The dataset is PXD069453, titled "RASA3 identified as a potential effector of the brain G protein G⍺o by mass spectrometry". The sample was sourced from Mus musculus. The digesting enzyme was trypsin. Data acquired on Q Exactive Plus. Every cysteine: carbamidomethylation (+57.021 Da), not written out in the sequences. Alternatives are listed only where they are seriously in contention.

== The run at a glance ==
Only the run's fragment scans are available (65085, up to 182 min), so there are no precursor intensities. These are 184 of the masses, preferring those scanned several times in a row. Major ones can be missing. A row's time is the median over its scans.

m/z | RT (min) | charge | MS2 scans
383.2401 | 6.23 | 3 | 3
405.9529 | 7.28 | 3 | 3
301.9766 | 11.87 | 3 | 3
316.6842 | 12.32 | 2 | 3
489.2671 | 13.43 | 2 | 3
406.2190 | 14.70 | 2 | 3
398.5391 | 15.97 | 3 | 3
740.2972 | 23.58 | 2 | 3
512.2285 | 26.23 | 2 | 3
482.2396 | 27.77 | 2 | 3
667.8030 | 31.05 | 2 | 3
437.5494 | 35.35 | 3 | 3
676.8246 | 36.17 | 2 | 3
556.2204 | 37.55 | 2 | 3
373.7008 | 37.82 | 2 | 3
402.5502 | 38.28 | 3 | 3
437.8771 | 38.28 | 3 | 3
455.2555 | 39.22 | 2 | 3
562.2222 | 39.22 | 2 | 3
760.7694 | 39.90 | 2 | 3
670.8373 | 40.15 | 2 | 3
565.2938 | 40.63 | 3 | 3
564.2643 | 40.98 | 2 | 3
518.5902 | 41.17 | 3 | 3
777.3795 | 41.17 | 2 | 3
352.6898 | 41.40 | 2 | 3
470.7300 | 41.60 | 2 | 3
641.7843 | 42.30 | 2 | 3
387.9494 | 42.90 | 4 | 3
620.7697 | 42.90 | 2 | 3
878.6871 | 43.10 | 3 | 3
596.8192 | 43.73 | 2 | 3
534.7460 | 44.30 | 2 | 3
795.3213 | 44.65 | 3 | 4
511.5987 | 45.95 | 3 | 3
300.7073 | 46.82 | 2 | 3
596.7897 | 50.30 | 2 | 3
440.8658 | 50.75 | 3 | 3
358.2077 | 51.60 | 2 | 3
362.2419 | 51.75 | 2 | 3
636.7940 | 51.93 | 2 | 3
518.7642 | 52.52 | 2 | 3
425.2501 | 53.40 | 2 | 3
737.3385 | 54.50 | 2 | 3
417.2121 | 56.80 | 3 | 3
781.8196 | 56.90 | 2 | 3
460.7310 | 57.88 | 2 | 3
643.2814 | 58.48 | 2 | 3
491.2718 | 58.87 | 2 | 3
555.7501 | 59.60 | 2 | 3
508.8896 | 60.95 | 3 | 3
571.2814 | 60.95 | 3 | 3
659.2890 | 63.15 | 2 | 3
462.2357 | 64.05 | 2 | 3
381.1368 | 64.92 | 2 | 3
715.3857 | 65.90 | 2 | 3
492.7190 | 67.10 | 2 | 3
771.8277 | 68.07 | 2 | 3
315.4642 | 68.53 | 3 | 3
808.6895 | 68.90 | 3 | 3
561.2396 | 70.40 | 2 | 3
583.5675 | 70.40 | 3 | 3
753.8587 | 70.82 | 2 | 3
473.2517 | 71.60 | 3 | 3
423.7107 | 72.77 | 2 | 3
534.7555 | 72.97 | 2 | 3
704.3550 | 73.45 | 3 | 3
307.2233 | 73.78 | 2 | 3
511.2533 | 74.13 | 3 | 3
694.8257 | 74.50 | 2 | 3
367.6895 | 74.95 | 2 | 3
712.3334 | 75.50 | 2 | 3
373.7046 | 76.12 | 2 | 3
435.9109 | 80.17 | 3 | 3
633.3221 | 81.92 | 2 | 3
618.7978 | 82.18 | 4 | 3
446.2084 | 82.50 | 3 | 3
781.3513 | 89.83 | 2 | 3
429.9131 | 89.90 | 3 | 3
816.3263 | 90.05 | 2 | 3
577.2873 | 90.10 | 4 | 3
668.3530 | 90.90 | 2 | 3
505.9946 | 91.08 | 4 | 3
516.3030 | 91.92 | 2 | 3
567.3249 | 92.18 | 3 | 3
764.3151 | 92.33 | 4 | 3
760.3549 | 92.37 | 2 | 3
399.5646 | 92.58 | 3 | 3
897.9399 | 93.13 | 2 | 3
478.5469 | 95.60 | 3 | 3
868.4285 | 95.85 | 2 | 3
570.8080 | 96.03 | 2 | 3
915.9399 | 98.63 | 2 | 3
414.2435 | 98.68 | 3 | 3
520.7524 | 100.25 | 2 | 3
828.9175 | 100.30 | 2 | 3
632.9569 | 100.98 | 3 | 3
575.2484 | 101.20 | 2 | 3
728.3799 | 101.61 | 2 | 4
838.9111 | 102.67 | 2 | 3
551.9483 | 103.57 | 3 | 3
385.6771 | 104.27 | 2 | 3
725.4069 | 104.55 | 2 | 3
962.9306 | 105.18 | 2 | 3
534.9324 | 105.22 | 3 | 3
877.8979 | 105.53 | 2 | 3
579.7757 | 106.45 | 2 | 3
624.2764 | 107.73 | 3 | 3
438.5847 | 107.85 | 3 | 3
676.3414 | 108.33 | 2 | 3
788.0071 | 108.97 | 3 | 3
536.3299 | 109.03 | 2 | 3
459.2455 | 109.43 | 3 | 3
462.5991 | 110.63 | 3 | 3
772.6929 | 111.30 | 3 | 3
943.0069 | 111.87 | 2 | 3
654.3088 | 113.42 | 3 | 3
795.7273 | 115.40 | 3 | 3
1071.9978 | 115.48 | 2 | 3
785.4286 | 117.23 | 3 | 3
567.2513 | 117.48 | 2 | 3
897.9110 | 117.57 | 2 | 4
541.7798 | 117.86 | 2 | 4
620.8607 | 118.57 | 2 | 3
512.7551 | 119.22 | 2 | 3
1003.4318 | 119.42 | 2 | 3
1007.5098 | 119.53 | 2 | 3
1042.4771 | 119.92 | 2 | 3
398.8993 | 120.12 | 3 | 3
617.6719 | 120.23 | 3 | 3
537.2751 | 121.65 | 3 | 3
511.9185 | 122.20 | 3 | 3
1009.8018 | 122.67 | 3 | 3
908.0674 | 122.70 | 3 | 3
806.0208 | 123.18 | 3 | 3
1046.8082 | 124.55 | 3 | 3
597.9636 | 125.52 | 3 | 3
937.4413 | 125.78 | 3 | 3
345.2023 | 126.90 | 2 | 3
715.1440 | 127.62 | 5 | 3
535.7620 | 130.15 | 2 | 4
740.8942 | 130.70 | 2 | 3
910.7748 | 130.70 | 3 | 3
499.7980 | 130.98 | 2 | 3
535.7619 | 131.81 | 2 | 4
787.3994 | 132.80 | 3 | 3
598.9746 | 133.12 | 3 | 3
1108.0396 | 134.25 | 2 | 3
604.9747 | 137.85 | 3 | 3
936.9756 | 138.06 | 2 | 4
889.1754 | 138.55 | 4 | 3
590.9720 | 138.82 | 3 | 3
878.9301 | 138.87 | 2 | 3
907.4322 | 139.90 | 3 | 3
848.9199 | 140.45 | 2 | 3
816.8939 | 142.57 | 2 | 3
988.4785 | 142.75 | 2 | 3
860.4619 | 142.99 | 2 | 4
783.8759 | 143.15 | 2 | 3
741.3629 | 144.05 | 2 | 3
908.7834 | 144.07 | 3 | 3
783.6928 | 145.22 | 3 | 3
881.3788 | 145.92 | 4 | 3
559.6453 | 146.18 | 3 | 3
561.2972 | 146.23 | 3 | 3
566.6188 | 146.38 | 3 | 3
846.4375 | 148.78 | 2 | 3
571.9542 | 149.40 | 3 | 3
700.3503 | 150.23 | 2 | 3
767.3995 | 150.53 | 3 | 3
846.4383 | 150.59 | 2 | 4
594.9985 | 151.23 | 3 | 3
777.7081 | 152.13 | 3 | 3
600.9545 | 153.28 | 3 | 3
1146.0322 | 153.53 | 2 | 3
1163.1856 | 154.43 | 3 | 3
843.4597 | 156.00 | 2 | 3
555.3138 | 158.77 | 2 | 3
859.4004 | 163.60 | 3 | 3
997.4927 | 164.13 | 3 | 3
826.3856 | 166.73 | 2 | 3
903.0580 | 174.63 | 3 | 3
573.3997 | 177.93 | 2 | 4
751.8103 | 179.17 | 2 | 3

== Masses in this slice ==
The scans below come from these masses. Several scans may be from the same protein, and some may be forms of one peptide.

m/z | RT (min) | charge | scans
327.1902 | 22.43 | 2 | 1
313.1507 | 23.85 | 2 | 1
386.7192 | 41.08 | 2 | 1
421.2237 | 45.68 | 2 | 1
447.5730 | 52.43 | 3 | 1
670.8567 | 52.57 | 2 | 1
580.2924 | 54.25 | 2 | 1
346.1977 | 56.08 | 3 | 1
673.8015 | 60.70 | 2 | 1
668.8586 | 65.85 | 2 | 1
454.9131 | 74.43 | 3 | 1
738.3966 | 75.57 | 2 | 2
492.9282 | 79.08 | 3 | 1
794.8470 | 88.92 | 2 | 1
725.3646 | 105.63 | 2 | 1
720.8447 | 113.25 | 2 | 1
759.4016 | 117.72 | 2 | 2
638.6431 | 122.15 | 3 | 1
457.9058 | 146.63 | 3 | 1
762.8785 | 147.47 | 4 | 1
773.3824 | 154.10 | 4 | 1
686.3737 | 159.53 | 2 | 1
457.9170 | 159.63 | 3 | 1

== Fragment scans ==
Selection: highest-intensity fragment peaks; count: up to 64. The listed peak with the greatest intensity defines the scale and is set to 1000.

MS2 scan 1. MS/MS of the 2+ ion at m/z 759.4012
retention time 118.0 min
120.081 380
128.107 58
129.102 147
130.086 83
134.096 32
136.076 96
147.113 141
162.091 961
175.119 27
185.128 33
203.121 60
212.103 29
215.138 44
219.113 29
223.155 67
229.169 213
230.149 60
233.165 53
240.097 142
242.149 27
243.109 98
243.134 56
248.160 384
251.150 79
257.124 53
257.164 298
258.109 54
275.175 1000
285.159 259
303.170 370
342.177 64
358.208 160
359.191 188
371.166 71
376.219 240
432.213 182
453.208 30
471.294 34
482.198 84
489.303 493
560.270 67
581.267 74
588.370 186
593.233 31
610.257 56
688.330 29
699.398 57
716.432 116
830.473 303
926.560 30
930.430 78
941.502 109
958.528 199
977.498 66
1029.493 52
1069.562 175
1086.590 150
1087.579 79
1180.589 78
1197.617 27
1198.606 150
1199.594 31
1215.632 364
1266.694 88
Assignment: (ac)-FLEQQNQVLQTK
How sure: 0.65
From: Keratin, type II cytoskeletal 2 epidermal (KRT2, P35908, Homo sapiens) (or a close relative), a common contaminant, if the peptide is right
Labelled peaks:
ion	m/z
immonium F	120.081
y(1)-H2O+	129.102
y(1)-NH3+	130.086
y(1)+	147.113
a(1)+	162.091
int LE-CO	215.138
y(2)-H2O+	230.149
int EQ-H2O	240.097
int LQ	242.149
int QN	243.109
int LE	243.134
y(2)+	248.160
int QQ	257.124
int EQ	258.109
a(2)+	275.175
b(2)-H2O+	285.159
b(2)+	303.170
int NQV	342.177
y(3)-H2O+	358.208
y(3)-NH3+	359.191
int QQN	371.166
y(3)+	376.219
b(3)+	432.213
y(4)-H2O+	471.294
y(4)+	489.303
b(4)+	560.270
y(5)+	588.370
b(5)+	688.330
y(6)-NH3+	699.398
y(6)+	716.432
y(7)+	830.473
b(7)+	930.430
y(8)-NH3+	941.502
y(8)+	958.528
b(8)+	1029.493
y(9)-NH3+	1069.562
y(9)+	1086.590
y(10)-H2O+	1197.617
y(10)-NH3+	1198.606
y(10)+	1215.632

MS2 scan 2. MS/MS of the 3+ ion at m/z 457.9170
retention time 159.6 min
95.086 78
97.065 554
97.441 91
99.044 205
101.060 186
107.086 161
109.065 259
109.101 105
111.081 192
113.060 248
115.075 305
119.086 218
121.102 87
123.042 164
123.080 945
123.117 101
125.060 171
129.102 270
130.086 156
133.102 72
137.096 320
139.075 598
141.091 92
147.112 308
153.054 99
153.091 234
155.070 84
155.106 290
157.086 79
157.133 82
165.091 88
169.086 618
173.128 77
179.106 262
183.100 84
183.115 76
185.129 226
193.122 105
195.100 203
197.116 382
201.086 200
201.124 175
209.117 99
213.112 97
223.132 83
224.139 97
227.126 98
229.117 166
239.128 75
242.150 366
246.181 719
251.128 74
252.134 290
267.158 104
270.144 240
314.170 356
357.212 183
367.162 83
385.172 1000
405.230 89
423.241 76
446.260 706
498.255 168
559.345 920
Assignment: (ac)-NLDLDSIIAEVK
How sure: 0.85
From: Keratin, type II cytoskeletal 2 epidermal (KRT2, P35908, Homo sapiens) (or a close relative), a common contaminant
Labelled peaks:
ion	m/z
y(1)-H2O+	129.102
y(1)-NH3+	130.086
y(1)+	147.112
a(2)+	242.150
y(2)+	246.181
b(2)-H2O+	252.134
b(2)+	270.144
int IAE	314.170
y(3)-H2O+	357.212
b(3)-H2O+	367.162
b(3)+	385.172
y(4)+	446.260
b(4)+	498.255
y(5)+	559.345

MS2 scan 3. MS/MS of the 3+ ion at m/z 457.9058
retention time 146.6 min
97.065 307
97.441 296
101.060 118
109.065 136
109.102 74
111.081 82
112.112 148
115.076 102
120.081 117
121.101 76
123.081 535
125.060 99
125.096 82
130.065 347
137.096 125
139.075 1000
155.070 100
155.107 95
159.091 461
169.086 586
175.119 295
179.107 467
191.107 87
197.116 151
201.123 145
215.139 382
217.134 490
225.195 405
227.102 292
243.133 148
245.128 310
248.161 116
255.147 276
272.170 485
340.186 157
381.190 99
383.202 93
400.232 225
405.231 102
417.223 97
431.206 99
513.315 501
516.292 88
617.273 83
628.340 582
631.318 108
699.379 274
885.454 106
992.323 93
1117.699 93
Assignment: LEPFWADLQPR
How sure: 0.99
From: Intercellular adhesion molecule 5 (Icam5, Q60625)
Labelled peaks:
ion	m/z
immonium F	120.081
immonium W	159.091
y(1)+	175.119
a(2)+	215.139
b(2)+	243.133
y(2)-NH3+	255.147
y(2)+	272.170
b(3)+	340.186
y(3)-NH3+	383.202
y(3)+	400.232
int PFW	431.206
y(4)+	513.315
int PFWAD	617.273
y(5)+	628.340
y(6)+	699.379
y(7)+	885.454

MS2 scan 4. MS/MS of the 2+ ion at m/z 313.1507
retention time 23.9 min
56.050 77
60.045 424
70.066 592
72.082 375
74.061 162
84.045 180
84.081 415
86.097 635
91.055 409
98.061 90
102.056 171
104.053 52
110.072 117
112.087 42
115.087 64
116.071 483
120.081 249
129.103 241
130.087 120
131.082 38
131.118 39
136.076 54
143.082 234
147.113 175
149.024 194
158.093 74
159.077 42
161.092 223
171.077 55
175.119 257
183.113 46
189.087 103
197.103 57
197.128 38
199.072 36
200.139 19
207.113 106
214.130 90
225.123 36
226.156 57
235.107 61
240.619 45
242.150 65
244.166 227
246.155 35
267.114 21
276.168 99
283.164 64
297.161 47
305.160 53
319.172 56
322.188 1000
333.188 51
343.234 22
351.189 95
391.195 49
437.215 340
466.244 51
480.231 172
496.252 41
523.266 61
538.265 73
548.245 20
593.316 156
Assignment: no confident match

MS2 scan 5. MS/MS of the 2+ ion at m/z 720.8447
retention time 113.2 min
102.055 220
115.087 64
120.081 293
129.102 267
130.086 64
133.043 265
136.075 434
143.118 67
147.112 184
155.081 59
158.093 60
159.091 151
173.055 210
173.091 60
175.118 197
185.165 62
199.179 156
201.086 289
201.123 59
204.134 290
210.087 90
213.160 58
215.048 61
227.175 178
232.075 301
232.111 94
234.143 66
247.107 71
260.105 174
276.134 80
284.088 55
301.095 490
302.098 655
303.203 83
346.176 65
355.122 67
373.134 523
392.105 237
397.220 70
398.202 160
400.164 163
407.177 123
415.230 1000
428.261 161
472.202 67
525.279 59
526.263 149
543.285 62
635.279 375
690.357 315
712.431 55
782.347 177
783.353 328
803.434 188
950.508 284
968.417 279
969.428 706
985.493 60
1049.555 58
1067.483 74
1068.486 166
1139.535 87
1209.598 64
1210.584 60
Assignment: ACCVFIFQPNGK
How sure: 0.99
From: Tripartite motif-containing protein 2 (Trim2, Q9ESN6)
Labelled peaks:
ion	m/z
immonium F	120.081
y(1)-H2O+	129.102
y(1)-NH3+	130.086
immonium C(cam)	133.043
y(1)+	147.112
y(2)+	204.134
b(2)+	232.075
b(3)+	392.105
y(4)-H2O+	397.220
y(4)-NH3+	398.202
y(4)+	415.230
y(5)-NH3+	526.263
y(5)+	543.285
y(6)+	690.357
y(7)+	803.434
y(8)+	950.508
y(10)+	1209.598

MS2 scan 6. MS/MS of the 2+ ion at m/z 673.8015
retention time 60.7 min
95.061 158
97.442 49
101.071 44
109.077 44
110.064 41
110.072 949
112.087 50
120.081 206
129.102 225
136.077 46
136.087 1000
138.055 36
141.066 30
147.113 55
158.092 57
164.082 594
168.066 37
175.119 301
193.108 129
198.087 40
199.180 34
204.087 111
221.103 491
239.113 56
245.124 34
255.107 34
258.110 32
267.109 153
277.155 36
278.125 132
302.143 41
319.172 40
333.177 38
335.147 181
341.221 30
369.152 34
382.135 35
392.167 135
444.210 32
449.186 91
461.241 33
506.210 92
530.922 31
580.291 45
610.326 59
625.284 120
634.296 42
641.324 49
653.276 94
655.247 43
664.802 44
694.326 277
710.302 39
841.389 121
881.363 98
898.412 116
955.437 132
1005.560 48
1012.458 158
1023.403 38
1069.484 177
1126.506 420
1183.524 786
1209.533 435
Assignment: (+26)-HGGGGGGFGGGGFGSR
How sure: 0.85
From: Keratin, type II cytoskeletal 2 epidermal (KRT2, P35908, Homo sapiens) (or a close relative), a common contaminant
Labelled peaks:
ion	m/z
immonium H	110.072
immonium R-NH3	112.087
immonium F	120.081
a(1)+	136.087
y(1)-NH3+	158.092
b(1)+	164.082
y(1)+	175.119
a(2)+	193.108
b(2)+	221.103
y(2)-NH3+	245.124
b(3)+	278.125
y(3)-NH3+	302.143
y(3)+	319.172
b(4)+	335.147
b(5)+	392.167
b(6)+	449.186
b(7)+	506.210
a(8)+	625.284
b(8)+	653.276
prec-H2O++	664.802
y(8)+	694.326
b(9)+	710.302
y(9)+	841.389
b(12)+	881.363
y(10)+	898.412
y(11)+	955.437
y(12)+	1012.458
y(13)+	1069.484
y(14)+	1126.506
y(15)+	1183.524

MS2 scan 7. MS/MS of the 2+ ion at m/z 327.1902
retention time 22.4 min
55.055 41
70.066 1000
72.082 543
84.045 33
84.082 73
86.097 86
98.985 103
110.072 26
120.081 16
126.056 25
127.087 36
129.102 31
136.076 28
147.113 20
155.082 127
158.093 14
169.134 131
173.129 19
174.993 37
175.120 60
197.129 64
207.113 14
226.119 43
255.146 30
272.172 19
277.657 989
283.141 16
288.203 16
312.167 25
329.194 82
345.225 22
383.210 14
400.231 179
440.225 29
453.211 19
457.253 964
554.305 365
Assignment: VPGAGPR
How sure: 0.99
From: Intercellular adhesion molecule 5 (Icam5, Q60625)
Labelled peaks:
ion	m/z
immonium P	70.066
immonium V	72.082
int PG-CO	127.087
int PG	155.082
y(1)-NH3+	158.093
a(2)+	169.134
y(1)+	175.120
b(2)+	197.129
int PGA	226.119
y(2)-NH3+	255.146
y(2)+	272.172
y(6)++	277.657
int PGAG	283.141
y(3)-NH3+	312.167
y(3)+	329.194
y(4)+	400.231
y(5)-NH3+	440.225
y(5)+	457.253
y(6)+	554.305

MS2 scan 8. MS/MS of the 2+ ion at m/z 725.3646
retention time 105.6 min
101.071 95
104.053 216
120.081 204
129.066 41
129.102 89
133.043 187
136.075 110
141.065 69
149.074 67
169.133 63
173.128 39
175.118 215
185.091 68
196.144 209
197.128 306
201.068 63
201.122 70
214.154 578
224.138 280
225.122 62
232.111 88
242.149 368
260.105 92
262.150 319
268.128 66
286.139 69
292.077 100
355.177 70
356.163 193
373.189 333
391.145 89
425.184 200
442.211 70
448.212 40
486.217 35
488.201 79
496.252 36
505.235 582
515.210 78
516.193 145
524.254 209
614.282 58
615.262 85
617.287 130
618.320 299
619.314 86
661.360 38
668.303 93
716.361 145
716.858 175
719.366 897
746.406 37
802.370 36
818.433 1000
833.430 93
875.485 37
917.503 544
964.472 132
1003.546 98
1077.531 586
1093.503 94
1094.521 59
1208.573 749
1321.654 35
Assignment: QLMCVVTLGGESR
How sure: 0.99
From: Intercellular adhesion molecule 5 (Icam5, Q60625)
Labelled peaks:
ion	m/z
a(1)+	101.071
immonium M	104.053
immonium C(cam)	133.043
int VT-CO	173.128
y(1)+	175.118
int VT	201.122
a(2)+	214.154
b(2)-H2O+	224.138
b(2)-NH3+	225.122
int CV-CO	232.111
b(2)+	242.149
int CV	260.105
y(2)+	262.150
int MC	292.077
b(3)-H2O+	355.177
b(3)-NH3+	356.163
b(3)+	373.189
int MCV	391.145
y(4)+	448.212
y(5)+	505.235
b(4)-H2O+	515.210
b(4)-NH3+	516.193
b(5)-H2O+	614.282
b(5)-NH3+	615.262
y(6)+	618.320
prec-H2O++	716.361
prec-H2O++ isotope	716.858
y(7)+	719.366
y(8)+	818.433
y(9)+	917.503
y(10)+	1077.531
y(11)+	1208.573
y(12)+	1321.654

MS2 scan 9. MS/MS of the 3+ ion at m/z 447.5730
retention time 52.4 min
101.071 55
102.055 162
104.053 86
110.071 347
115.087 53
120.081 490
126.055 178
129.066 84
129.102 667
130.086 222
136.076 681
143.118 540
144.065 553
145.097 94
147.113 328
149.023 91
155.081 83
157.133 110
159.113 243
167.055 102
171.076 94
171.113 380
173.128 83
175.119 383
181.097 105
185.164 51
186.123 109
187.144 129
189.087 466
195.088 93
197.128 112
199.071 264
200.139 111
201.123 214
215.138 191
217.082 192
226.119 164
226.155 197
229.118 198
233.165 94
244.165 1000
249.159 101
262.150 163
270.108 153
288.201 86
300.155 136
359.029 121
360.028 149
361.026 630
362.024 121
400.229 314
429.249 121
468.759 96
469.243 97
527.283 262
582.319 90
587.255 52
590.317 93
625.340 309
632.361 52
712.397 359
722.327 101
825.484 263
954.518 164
Assignment: DTAVELGKGPEPK
How sure: 0.99
From: Microtubule-associated protein 1A (Map1a, Q9QYR6)
Labelled peaks:
ion	m/z
immonium E	102.055
y(1)-H2O+	129.102
y(1)-NH3+	130.086
y(1)+	147.113
a(2)+	189.087
b(2)-H2O+	199.071
b(2)+	217.082
y(2)-H2O+	226.155
y(2)+	244.165
b(3)-H2O+	270.108
int AVE	300.155
y(9)-H2O++	468.759
y(5)+	527.283
y(7)+	712.397
y(8)+	825.484
y(9)+	954.518

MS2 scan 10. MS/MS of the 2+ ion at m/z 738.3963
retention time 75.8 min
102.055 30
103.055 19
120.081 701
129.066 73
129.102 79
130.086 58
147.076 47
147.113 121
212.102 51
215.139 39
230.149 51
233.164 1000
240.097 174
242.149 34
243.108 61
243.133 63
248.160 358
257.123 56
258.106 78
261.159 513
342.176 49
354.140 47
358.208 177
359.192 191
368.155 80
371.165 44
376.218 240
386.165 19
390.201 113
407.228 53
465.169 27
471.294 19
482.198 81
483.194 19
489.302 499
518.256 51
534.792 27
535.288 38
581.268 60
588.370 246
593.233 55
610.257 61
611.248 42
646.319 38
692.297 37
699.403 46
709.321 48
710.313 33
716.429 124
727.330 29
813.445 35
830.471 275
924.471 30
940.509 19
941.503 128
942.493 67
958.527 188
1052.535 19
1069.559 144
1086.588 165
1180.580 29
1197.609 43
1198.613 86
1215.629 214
Assignment: FLEQQNQVLQTK
How sure: 0.99
From: Keratin, type II cytoskeletal 2 epidermal (KRT2, P35908, Homo sapiens) (or a close relative), a common contaminant
Labelled peaks:
ion	m/z
immonium E	102.055
immonium F	120.081
y(1)-H2O+	129.102
y(1)-NH3+	130.086
y(1)+	147.113
int LE-CO	215.139
y(2)-H2O+	230.149
a(2)+	233.164
int EQ-H2O	240.097
int LQ	242.149
int QN	243.108
int LE	243.133
y(2)+	248.160
int QQ	257.123
int EQ	258.106
b(2)+	261.159
int NQV	342.176
y(3)-H2O+	358.208
y(3)-NH3+	359.192
int EQQ-H2O	368.155
int QQN	371.165
y(3)+	376.218
int EQQ	386.165
b(3)+	390.201
y(7)-NH3++	407.228
y(4)-H2O+	471.294
y(4)+	489.302
b(4)+	518.256
y(9)-H2O++	534.792
y(9)-NH3++	535.288
y(5)+	588.370
b(5)+	646.319
y(6)-NH3+	699.403
y(6)+	716.429
y(7)-NH3+	813.445
y(7)+	830.471
y(8)-NH3+	941.503
y(8)+	958.527
y(9)-NH3+	1069.559
y(9)+	1086.588
y(10)-H2O+	1197.609
y(10)-NH3+	1198.613
y(10)+	1215.629

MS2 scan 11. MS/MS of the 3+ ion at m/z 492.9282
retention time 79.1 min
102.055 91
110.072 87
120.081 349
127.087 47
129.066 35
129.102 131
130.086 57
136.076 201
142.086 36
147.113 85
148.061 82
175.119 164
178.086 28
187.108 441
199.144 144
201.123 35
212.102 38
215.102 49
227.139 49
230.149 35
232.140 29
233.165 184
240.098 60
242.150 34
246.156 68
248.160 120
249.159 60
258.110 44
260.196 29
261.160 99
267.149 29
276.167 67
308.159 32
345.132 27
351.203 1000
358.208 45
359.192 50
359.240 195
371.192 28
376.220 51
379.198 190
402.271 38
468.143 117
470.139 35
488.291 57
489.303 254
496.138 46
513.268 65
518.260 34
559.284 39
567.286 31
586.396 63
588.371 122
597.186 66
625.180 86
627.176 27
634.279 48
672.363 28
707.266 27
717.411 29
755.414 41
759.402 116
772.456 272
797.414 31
Against scan 10, the neutral mass is about 0.98 Da heavier. Recurring here: scan 10's b(2)+, b(4)+, y(1)+, y(2)+, y(3)+, y(4)+ and y(5)+. Moved by the same mass: scan 10's y(6)+ to 717.411.
Assignment: FLEQQNQ(deam)VLQTK
How sure: 0.65
Also possible: FLEQQ(deam)NQVLQTK 0.15; FLEQQN(deam)QVLQTK 0.15
From: Keratin, type II cytoskeletal 2 epidermal (KRT2, P35908, Homo sapiens) (or a close relative), a common contaminant
Labelled peaks for the leading candidate:
ion	m/z
immonium E	102.055
immonium F	120.081
y(1)-H2O+	129.102
y(1)-NH3+	130.086
y(1)+	147.113
y(2)-H2O+	230.149
a(2)+	233.165
y(2)+	248.160
b(2)+	261.160
y(3)-H2O+	358.208
y(3)-NH3+	359.192
int LEQ	371.192
y(3)+	376.220
y(4)+	489.303
b(4)+	518.260
y(5)+	588.371
y(6)+	717.411

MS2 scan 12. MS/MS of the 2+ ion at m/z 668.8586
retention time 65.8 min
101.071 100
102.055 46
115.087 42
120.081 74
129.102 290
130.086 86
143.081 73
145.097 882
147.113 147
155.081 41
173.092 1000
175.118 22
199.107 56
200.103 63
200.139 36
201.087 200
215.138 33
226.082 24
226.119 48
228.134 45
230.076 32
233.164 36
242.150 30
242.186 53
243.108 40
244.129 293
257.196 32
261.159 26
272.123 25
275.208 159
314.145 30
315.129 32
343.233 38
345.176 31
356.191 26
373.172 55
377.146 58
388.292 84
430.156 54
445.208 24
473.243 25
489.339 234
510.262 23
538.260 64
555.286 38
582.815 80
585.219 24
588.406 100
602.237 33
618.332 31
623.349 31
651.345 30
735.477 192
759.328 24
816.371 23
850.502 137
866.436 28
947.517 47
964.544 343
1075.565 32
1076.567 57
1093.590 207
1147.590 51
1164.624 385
Assignment: TAAENDFVTLKK
How sure: 0.99
From: Keratin, type II cytoskeletal 2 epidermal (KRT2, P35908, Homo sapiens) (or a close relative), a common contaminant
Labelled peaks:
ion	m/z
immonium E	102.055
int AA-CO	115.087
immonium F	120.081
y(1)-H2O+	129.102
y(1)-NH3+	130.086
int AA	143.081
a(2)+	145.097
y(1)+	147.113
b(2)-H2O+	155.081
b(2)+	173.092
int AE	201.087
int TL	215.138
b(3)-H2O+	226.119
int ND	230.076
int LK	242.186
b(3)+	244.129
y(2)-H2O+	257.196
int AAE	272.123
y(2)+	275.208
int AEN	315.129
int TLK	343.233
a(4)+	345.176
b(4)+	373.172
int NDF	377.146
y(3)+	388.292
int AEND	430.156
y(4)+	489.339
y(10)++	582.815
b(6)-NH3+	585.219
y(5)+	588.406
b(6)+	602.237
y(11)++	618.332
y(6)+	735.477
y(7)+	850.502
y(8)-NH3+	947.517
y(8)+	964.544
y(9)-NH3+	1076.567
y(9)+	1093.590
y(10)-NH3+	1147.590
y(10)+	1164.624

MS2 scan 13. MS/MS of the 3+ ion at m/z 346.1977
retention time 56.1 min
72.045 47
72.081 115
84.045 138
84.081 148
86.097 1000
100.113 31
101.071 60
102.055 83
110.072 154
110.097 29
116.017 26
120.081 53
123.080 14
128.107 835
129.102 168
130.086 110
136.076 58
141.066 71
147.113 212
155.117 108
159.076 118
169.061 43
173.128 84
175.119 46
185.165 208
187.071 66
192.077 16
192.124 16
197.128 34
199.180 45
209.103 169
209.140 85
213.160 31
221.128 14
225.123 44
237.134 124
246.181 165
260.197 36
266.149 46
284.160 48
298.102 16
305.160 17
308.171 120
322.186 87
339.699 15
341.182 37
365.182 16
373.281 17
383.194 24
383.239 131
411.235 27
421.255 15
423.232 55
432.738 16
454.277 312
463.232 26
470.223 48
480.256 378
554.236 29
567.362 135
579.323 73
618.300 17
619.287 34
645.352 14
Assignment: (ac)-LQGEIAHVK
How sure: 0.90
From: Keratin, type II cytoskeletal 2 epidermal (KRT2, P35908, Homo sapiens) (or a close relative), a common contaminant
Labelled peaks:
ion	m/z
immonium V	72.081
immonium E-H2O	84.045
immonium K-NH3	84.081
immonium L/I	86.097
immonium Q	101.071
immonium E	102.055
immonium H	110.072
a(1)+	128.107
y(1)-H2O+	129.102
y(1)-NH3+	130.086
y(1)+	147.113
int GE-CO	159.076
int GE-H2O	169.061
int GE	187.071
y(3)++	192.124
int AH	209.103
int HV-CO	209.140
int HV	237.134
y(2)+	246.181
b(2)-H2O+	266.149
b(2)+	284.160
int AHV	308.171
int IAH	322.186
y(6)-H2O++	339.699
b(3)+	341.182
y(3)+	383.239
int IAHV	421.255
y(4)+	454.277
b(4)+	470.223
y(5)+	567.362

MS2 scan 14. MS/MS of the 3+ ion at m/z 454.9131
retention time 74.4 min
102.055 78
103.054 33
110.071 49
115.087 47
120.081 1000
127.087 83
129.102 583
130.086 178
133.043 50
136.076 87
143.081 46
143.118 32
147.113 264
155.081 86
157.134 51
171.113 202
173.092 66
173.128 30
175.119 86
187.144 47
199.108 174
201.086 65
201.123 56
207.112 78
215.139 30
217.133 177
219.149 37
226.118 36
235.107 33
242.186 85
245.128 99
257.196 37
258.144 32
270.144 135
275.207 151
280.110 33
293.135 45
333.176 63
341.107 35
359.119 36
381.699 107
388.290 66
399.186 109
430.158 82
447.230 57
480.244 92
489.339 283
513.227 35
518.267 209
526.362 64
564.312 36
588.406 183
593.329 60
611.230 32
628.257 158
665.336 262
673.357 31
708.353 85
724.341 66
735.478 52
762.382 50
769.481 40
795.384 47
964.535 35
Relative to scan 12, this peptide measures about 26.01 Da heavier. Shared peaks include that scan's y(1)+, y(2)+, y(3)+, y(4)+, y(5)+, y(6)+ and y(8)+. Moved by the same mass: that scan's b(2)+ to 199.108, b(3)+ to 270.144, b(4)+ to 399.186, b(6)+ to 628.257.
Assignment: (+26)-TAAENDFVTLKK
How sure: 0.80
From: Keratin, type II cytoskeletal 2 epidermal (KRT2, P35908, Homo sapiens) (or a close relative), a common contaminant, if the peptide is right
Labelled peaks:
ion	m/z
immonium E	102.055
int AA-CO	115.087
immonium F	120.081
y(1)-H2O+	129.102
y(1)-NH3+	130.086
int AA	143.081
y(1)+	147.113
a(2)+	171.113
int AE-CO	173.092
int VT-CO	173.128
int TL-CO	187.144
b(2)+	199.108
int AE	201.086
int VT	201.123
int TL	215.139
int LK	242.186
y(2)-H2O+	257.196
b(3)+	270.144
y(2)+	275.207
int END-H2O	341.107
int END	359.119
y(3)+	388.290
b(4)+	399.186
int AEND	430.158
y(4)+	489.339
b(5)+	513.227
y(5)+	588.406
b(6)-NH3+	611.230
b(6)+	628.257
y(6)+	735.478
y(8)+	964.535

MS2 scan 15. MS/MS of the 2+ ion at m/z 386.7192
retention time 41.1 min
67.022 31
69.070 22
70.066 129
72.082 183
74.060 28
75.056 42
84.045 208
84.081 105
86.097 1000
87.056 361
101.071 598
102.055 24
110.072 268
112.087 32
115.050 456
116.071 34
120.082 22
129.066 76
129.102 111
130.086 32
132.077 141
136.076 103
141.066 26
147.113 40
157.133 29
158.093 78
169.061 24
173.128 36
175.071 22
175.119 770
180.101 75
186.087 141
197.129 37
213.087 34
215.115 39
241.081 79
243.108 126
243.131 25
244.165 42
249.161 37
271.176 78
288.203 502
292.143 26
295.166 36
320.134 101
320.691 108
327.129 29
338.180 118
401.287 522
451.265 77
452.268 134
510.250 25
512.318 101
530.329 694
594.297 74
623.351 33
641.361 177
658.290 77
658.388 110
Assignment: GGQELIR
How sure: 0.98
From: Intercellular adhesion molecule 5 (Icam5, Q60625)
Labelled peaks:
ion	m/z
immonium E-H2O	84.045
immonium L/I	86.097
a(2)+	87.056
immonium Q	101.071
immonium E	102.055
immonium R-NH3	112.087
b(2)+	115.050
y(1)-NH3+	158.093
y(1)+	175.119
int GQ	186.087
a(3)+	215.115
b(3)+	243.108
int EL	243.131
y(2)-NH3+	271.176
y(2)+	288.203
y(5)-H2O++	320.691
y(3)+	401.287
y(4)-H2O+	512.318
y(4)+	530.329
y(5)-NH3+	641.361
y(5)+	658.388

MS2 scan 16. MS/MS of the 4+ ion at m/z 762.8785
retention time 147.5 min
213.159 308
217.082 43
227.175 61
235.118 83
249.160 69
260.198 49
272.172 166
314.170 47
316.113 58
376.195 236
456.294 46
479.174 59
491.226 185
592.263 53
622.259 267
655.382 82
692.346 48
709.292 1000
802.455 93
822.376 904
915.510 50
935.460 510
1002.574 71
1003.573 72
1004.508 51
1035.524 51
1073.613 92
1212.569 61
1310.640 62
Assignment: VLYDAEISQIHQSVTDTNVILSMDNSR
How sure: 0.90
From: Keratin, type II cytoskeletal 2 epidermal (KRT2, P35908, Homo sapiens) (or a close relative), a common contaminant
Labelled peaks:
ion	m/z
b(2)+	213.159
int TD	217.082
int IL	227.175
int AEI	314.170
int DAE	316.113
y(3)+	376.195
int YDAE	479.174
y(5)+	622.259
y(6)+	709.292
y(7)+	822.376
y(8)+	935.460

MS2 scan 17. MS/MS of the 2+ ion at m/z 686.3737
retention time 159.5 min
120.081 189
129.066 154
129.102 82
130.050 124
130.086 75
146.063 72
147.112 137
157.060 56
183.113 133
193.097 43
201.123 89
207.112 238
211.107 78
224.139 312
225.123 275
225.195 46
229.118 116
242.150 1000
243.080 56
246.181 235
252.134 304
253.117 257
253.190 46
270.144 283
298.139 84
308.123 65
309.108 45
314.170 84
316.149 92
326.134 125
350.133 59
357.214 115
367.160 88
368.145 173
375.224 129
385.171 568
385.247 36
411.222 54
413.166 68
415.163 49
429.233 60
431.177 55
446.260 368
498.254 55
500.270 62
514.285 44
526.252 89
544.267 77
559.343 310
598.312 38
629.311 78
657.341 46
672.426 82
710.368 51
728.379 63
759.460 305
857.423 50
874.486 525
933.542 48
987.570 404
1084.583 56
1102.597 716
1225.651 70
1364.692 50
Assignment: (ac)-NLDLDSIIAEVK
How sure: 0.40
From: Keratin, type II cytoskeletal 2 epidermal (KRT2, P35908, Homo sapiens) (or a close relative), a common contaminant, if the peptide is right
Labelled peaks:
ion	m/z
a(1)+	129.066
y(1)-H2O+	129.102
y(1)-NH3+	130.086
y(1)+	147.112
b(1)+	157.060
int SI-H2O	183.113
int SI	201.123
int LD	229.118
a(2)+	242.150
y(2)+	246.181
b(2)-H2O+	252.134
b(2)-NH3+	253.117
b(2)+	270.144
int LDS-H2O	298.139
int IAE	314.170
int LDS	316.149
y(3)-H2O+	357.214
b(3)-H2O+	367.160
b(3)-NH3+	368.145
y(3)+	375.224
b(3)+	385.171
y(4)-NH3+	429.233
int DLDS	431.177
y(4)+	446.260
b(4)+	498.254
y(5)+	559.343
y(6)+	672.426
y(7)+	759.460
y(8)+	874.486
y(9)+	987.570
y(10)-H2O+	1084.583
y(10)+	1102.597

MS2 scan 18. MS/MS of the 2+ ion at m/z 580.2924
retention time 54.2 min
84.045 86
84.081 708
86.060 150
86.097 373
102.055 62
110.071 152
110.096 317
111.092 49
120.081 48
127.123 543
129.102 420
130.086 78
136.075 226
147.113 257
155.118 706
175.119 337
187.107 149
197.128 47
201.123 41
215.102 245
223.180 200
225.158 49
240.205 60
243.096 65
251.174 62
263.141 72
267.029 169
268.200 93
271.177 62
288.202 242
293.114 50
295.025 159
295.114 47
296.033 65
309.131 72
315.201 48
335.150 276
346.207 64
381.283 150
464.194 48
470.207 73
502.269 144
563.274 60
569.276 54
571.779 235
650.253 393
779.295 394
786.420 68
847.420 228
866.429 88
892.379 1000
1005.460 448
Assignment: (+26)-KLLEGEECR
How sure: 0.90
From: Keratin, type II cytoskeletal 2 epidermal (KRT2, P35908, Homo sapiens) (or a close relative), a common contaminant
Labelled peaks:
ion	m/z
immonium E-H2O	84.045
immonium K-NH3	84.081
immonium L/I	86.097
immonium E	102.055
a(1)+	127.123
b(1)+	155.118
y(1)+	175.119
a(2)+	240.205
b(2)-NH3+	251.174
b(2)+	268.200
y(2)+	335.150
b(3)+	381.283
y(3)+	464.194
prec-NH3++	571.779
y(5)+	650.253
y(6)+	779.295
y(7)+	892.379
y(8)+	1005.460

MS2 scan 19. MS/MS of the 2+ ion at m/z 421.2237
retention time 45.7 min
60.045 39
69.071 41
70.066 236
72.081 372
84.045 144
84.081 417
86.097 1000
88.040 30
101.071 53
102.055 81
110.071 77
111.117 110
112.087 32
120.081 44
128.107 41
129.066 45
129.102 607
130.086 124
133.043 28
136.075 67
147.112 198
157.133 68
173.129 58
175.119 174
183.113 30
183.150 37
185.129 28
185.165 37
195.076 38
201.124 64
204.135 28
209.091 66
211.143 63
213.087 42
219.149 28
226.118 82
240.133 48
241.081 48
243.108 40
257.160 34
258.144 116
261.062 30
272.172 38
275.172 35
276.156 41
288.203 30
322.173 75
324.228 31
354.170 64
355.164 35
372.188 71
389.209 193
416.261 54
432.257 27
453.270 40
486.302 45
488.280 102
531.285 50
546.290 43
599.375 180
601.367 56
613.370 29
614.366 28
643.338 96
Assignment: (pyro)-QELVNQK
How sure: 0.98
From: Phosphatidylinositol transfer protein alpha isoform (Pitpna, P53810)
Labelled peaks:
ion	m/z
immonium V	72.081
a(1)+	84.045
immonium K-NH3	84.081
immonium L/I	86.097
immonium Q	101.071
immonium E	102.055
y(1)-H2O+	129.102
y(1)-NH3+	130.086
y(1)+	147.112
a(2)+	213.087
b(2)+	241.081
int NQ	243.108
y(2)-H2O+	257.160
y(2)-NH3+	258.144
y(2)+	275.172
b(3)+	354.170
y(3)-NH3+	372.188
y(3)+	389.209
y(4)+	488.280
y(5)+	601.367

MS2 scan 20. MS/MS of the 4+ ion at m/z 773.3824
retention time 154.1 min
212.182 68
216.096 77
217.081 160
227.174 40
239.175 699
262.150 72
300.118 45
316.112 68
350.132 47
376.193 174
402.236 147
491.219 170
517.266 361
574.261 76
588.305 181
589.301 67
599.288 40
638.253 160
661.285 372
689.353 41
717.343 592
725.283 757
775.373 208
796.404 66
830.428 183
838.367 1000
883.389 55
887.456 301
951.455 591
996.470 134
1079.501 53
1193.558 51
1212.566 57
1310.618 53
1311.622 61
Assignment: (+26)-VLYDAEISQIHQSVTDTNVILSM(ox)DNSR
How sure: 0.90
From: Keratin, type II cytoskeletal 2 epidermal (KRT2, P35908, Homo sapiens) (or a close relative), a common contaminant
Labelled peaks:
ion	m/z
int SQ	216.096
int TD	217.081
int IL	227.174
b(2)+	239.175
y(2)+	262.150
int DAE	316.112
int YDA	350.132
y(3)+	376.193
b(3)+	402.236
y(4)+	491.219
b(4)+	517.266
b(5)+	588.305
y(5)+	638.253
y(6)-CH4SO+	661.285
a(6)+	689.353
b(6)+	717.343
y(6)+	725.283
b(14)-H2O++	796.404
b(7)+	830.428
y(7)+	838.367
y(8)-CH4SO+	887.456
y(8)+	951.455

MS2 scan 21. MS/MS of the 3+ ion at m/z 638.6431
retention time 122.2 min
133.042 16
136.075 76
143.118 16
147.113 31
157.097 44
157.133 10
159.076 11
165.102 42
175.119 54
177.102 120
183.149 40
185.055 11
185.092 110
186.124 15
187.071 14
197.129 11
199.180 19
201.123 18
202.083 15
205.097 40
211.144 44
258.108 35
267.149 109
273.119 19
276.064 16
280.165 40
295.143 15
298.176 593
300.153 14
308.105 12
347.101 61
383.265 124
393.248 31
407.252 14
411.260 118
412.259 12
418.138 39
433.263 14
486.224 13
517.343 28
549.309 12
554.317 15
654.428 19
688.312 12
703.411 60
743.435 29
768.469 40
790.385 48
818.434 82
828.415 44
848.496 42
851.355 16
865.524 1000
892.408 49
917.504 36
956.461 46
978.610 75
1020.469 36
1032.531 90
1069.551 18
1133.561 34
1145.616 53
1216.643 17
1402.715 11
Assignment: GFFCDAALDVDGETLRK
How sure: 0.90
From: Intercellular adhesion molecule 5 (Icam5, Q60625)
Labelled peaks:
ion	m/z
immonium C(cam)	133.042
y(1)+	147.113
a(2)+	177.102
b(2)+	205.097
y(4)+	517.343
y(6)+	703.411
y(7)+	818.434
y(8)+	917.504
y(9)+	1032.531
y(10)+	1145.616
y(11)+	1216.643
y(13)+	1402.715

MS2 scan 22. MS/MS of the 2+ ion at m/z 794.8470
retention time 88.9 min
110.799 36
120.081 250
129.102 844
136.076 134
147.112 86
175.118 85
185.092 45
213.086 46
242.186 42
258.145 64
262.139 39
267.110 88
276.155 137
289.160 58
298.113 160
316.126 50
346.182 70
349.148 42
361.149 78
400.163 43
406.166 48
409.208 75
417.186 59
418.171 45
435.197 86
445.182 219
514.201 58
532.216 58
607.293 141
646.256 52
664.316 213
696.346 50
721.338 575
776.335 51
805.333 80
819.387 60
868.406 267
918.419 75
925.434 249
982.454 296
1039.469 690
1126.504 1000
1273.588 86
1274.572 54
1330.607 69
Assignment: GGGSGFSGGGFGGGGFGGGR
How sure: 0.99
From: Keratin, type II cytoskeletal 2 epidermal (KRT2, P35908, Homo sapiens) (or a close relative), a common contaminant
Labelled peaks:
ion	m/z
immonium F	120.081
y(1)+	175.118
y(3)+	289.160
b(5)-H2O+	298.113
b(5)+	316.126
y(4)+	346.182
int GSGF	349.148
b(6)-H2O+	445.182
b(7)-H2O+	532.216
y(7)+	607.293
b(9)-H2O+	646.256
y(8)+	664.316
y(9)+	721.338
y(10)+	868.406
y(11)+	925.434
y(12)+	982.454
y(13)+	1039.469
y(14)+	1126.504
y(15)+	1273.588
y(16)+	1330.607

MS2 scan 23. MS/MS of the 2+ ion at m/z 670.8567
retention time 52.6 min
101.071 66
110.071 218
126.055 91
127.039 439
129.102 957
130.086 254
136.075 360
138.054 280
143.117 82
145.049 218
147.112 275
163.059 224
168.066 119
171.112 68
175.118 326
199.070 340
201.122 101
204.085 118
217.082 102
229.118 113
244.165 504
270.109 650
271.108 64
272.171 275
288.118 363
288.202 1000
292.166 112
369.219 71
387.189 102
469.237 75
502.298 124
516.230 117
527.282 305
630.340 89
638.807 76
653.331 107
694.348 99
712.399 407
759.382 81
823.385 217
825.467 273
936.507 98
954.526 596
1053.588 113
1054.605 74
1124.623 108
Same neutral mass as scan 9, in a different charge state and at about the same time. Shared peaks include that scan's b(2)+, y(1)+, y(2)+, y(5)+, y(7)+ and y(9)+.
Assignment: DTAVELGKGPEPK
How sure: 0.99
From: Microtubule-associated protein 1A (Map1a, Q9QYR6)
Labelled peaks:
ion	m/z
y(1)-H2O+	129.102
y(1)-NH3+	130.086
int AV-CO	143.117
y(1)+	147.112
int AV	171.112
b(2)-H2O+	199.070
int VE-CO	201.122
b(2)+	217.082
int VE	229.118
y(2)+	244.165
b(3)-H2O+	270.109
b(3)+	288.118
b(4)+	387.189
b(5)+	516.230
y(5)+	527.282
y(7)+	712.399
y(9)-H2O+	936.507
y(9)+	954.526
y(10)+	1053.588
y(11)+	1124.623

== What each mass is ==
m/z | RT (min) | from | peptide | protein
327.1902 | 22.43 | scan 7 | VPGAGPR | Icam5
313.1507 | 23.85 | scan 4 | unlabelled | -
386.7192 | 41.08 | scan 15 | GGQELIR | Icam5
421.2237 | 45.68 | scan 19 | (pyro)-QELVNQK | Pitpna
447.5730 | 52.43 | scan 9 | DTAVELGKGPEPK | Map1a
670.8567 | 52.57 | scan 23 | DTAVELGKGPEPK | Map1a
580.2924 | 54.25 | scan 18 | (+26)-KLLEGEECR | KRT2 of Homo sapiens (or a close relative), a contaminant
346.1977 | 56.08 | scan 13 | (ac)-LQGEIAHVK | KRT2 of Homo sapiens (or a close relative), a contaminant
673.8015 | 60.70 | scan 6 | (+26)-HGGGGGGFGGGGFGSR | KRT2 of Homo sapiens (or a close relative), a contaminant
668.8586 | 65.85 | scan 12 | TAAENDFVTLKK | KRT2 of Homo sapiens (or a close relative), a contaminant
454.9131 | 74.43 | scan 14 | (+26)-TAAENDFVTLKK (uncertain) | KRT2 of Homo sapiens (or a close relative), a contaminant, if the peptide is right
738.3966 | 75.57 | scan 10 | FLEQQNQVLQTK | KRT2 of Homo sapiens (or a close relative), a contaminant
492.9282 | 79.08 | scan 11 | FLEQQNQ(deam)VLQTK (site uncertain) | KRT2 of Homo sapiens (or a close relative), a contaminant
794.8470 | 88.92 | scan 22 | GGGSGFSGGGFGGGGFGGGR | KRT2 of Homo sapiens (or a close relative), a contaminant
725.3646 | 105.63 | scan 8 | QLMCVVTLGGESR | Icam5
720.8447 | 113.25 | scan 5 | ACCVFIFQPNGK | Trim2
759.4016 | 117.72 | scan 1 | (ac)-FLEQQNQVLQTK (uncertain) | KRT2 of Homo sapiens (or a close relative), a contaminant, if the peptide is right
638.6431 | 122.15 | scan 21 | GFFCDAALDVDGETLRK | Icam5
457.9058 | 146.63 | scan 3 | LEPFWADLQPR | Icam5
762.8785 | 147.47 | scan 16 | VLYDAEISQIHQSVTDTNVILSMDNSR | KRT2 of Homo sapiens (or a close relative), a contaminant
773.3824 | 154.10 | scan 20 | (+26)-VLYDAEISQIHQSVTDTNVILSM(ox)DNSR | KRT2 of Homo sapiens (or a close relative), a contaminant
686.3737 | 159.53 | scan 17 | (ac)-NLDLDSIIAEVK (only a guess) | KRT2 of Homo sapiens (or a close relative), a contaminant, if the peptide is right
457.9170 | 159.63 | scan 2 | (ac)-NLDLDSIIAEVK | KRT2 of Homo sapiens (or a close relative), a contaminant

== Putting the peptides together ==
- Scans 2, 6, 10, 11, 12, 13, 16, 18, 20 and 22: 8 peptides of Keratin, type II cytoskeletal 2 epidermal (KRT2, P35908, Homo sapiens), a common contaminant. These scans cover residues 46-61, 103-122, 198-209, 276-287, 315-353, 406-414 and 482-490 of its 639 residues. 2 of the peptides could also come from a close relative. Scans 1, 14 and 17 may belong here too.
- Scans 3, 7, 8, 15 and 21: 5 peptides of Intercellular adhesion molecule 5 (Icam5, Q60625). These scans cover residues 31-41, 144-150, 160-166, 299-311 and 380-396 of its 917 residues.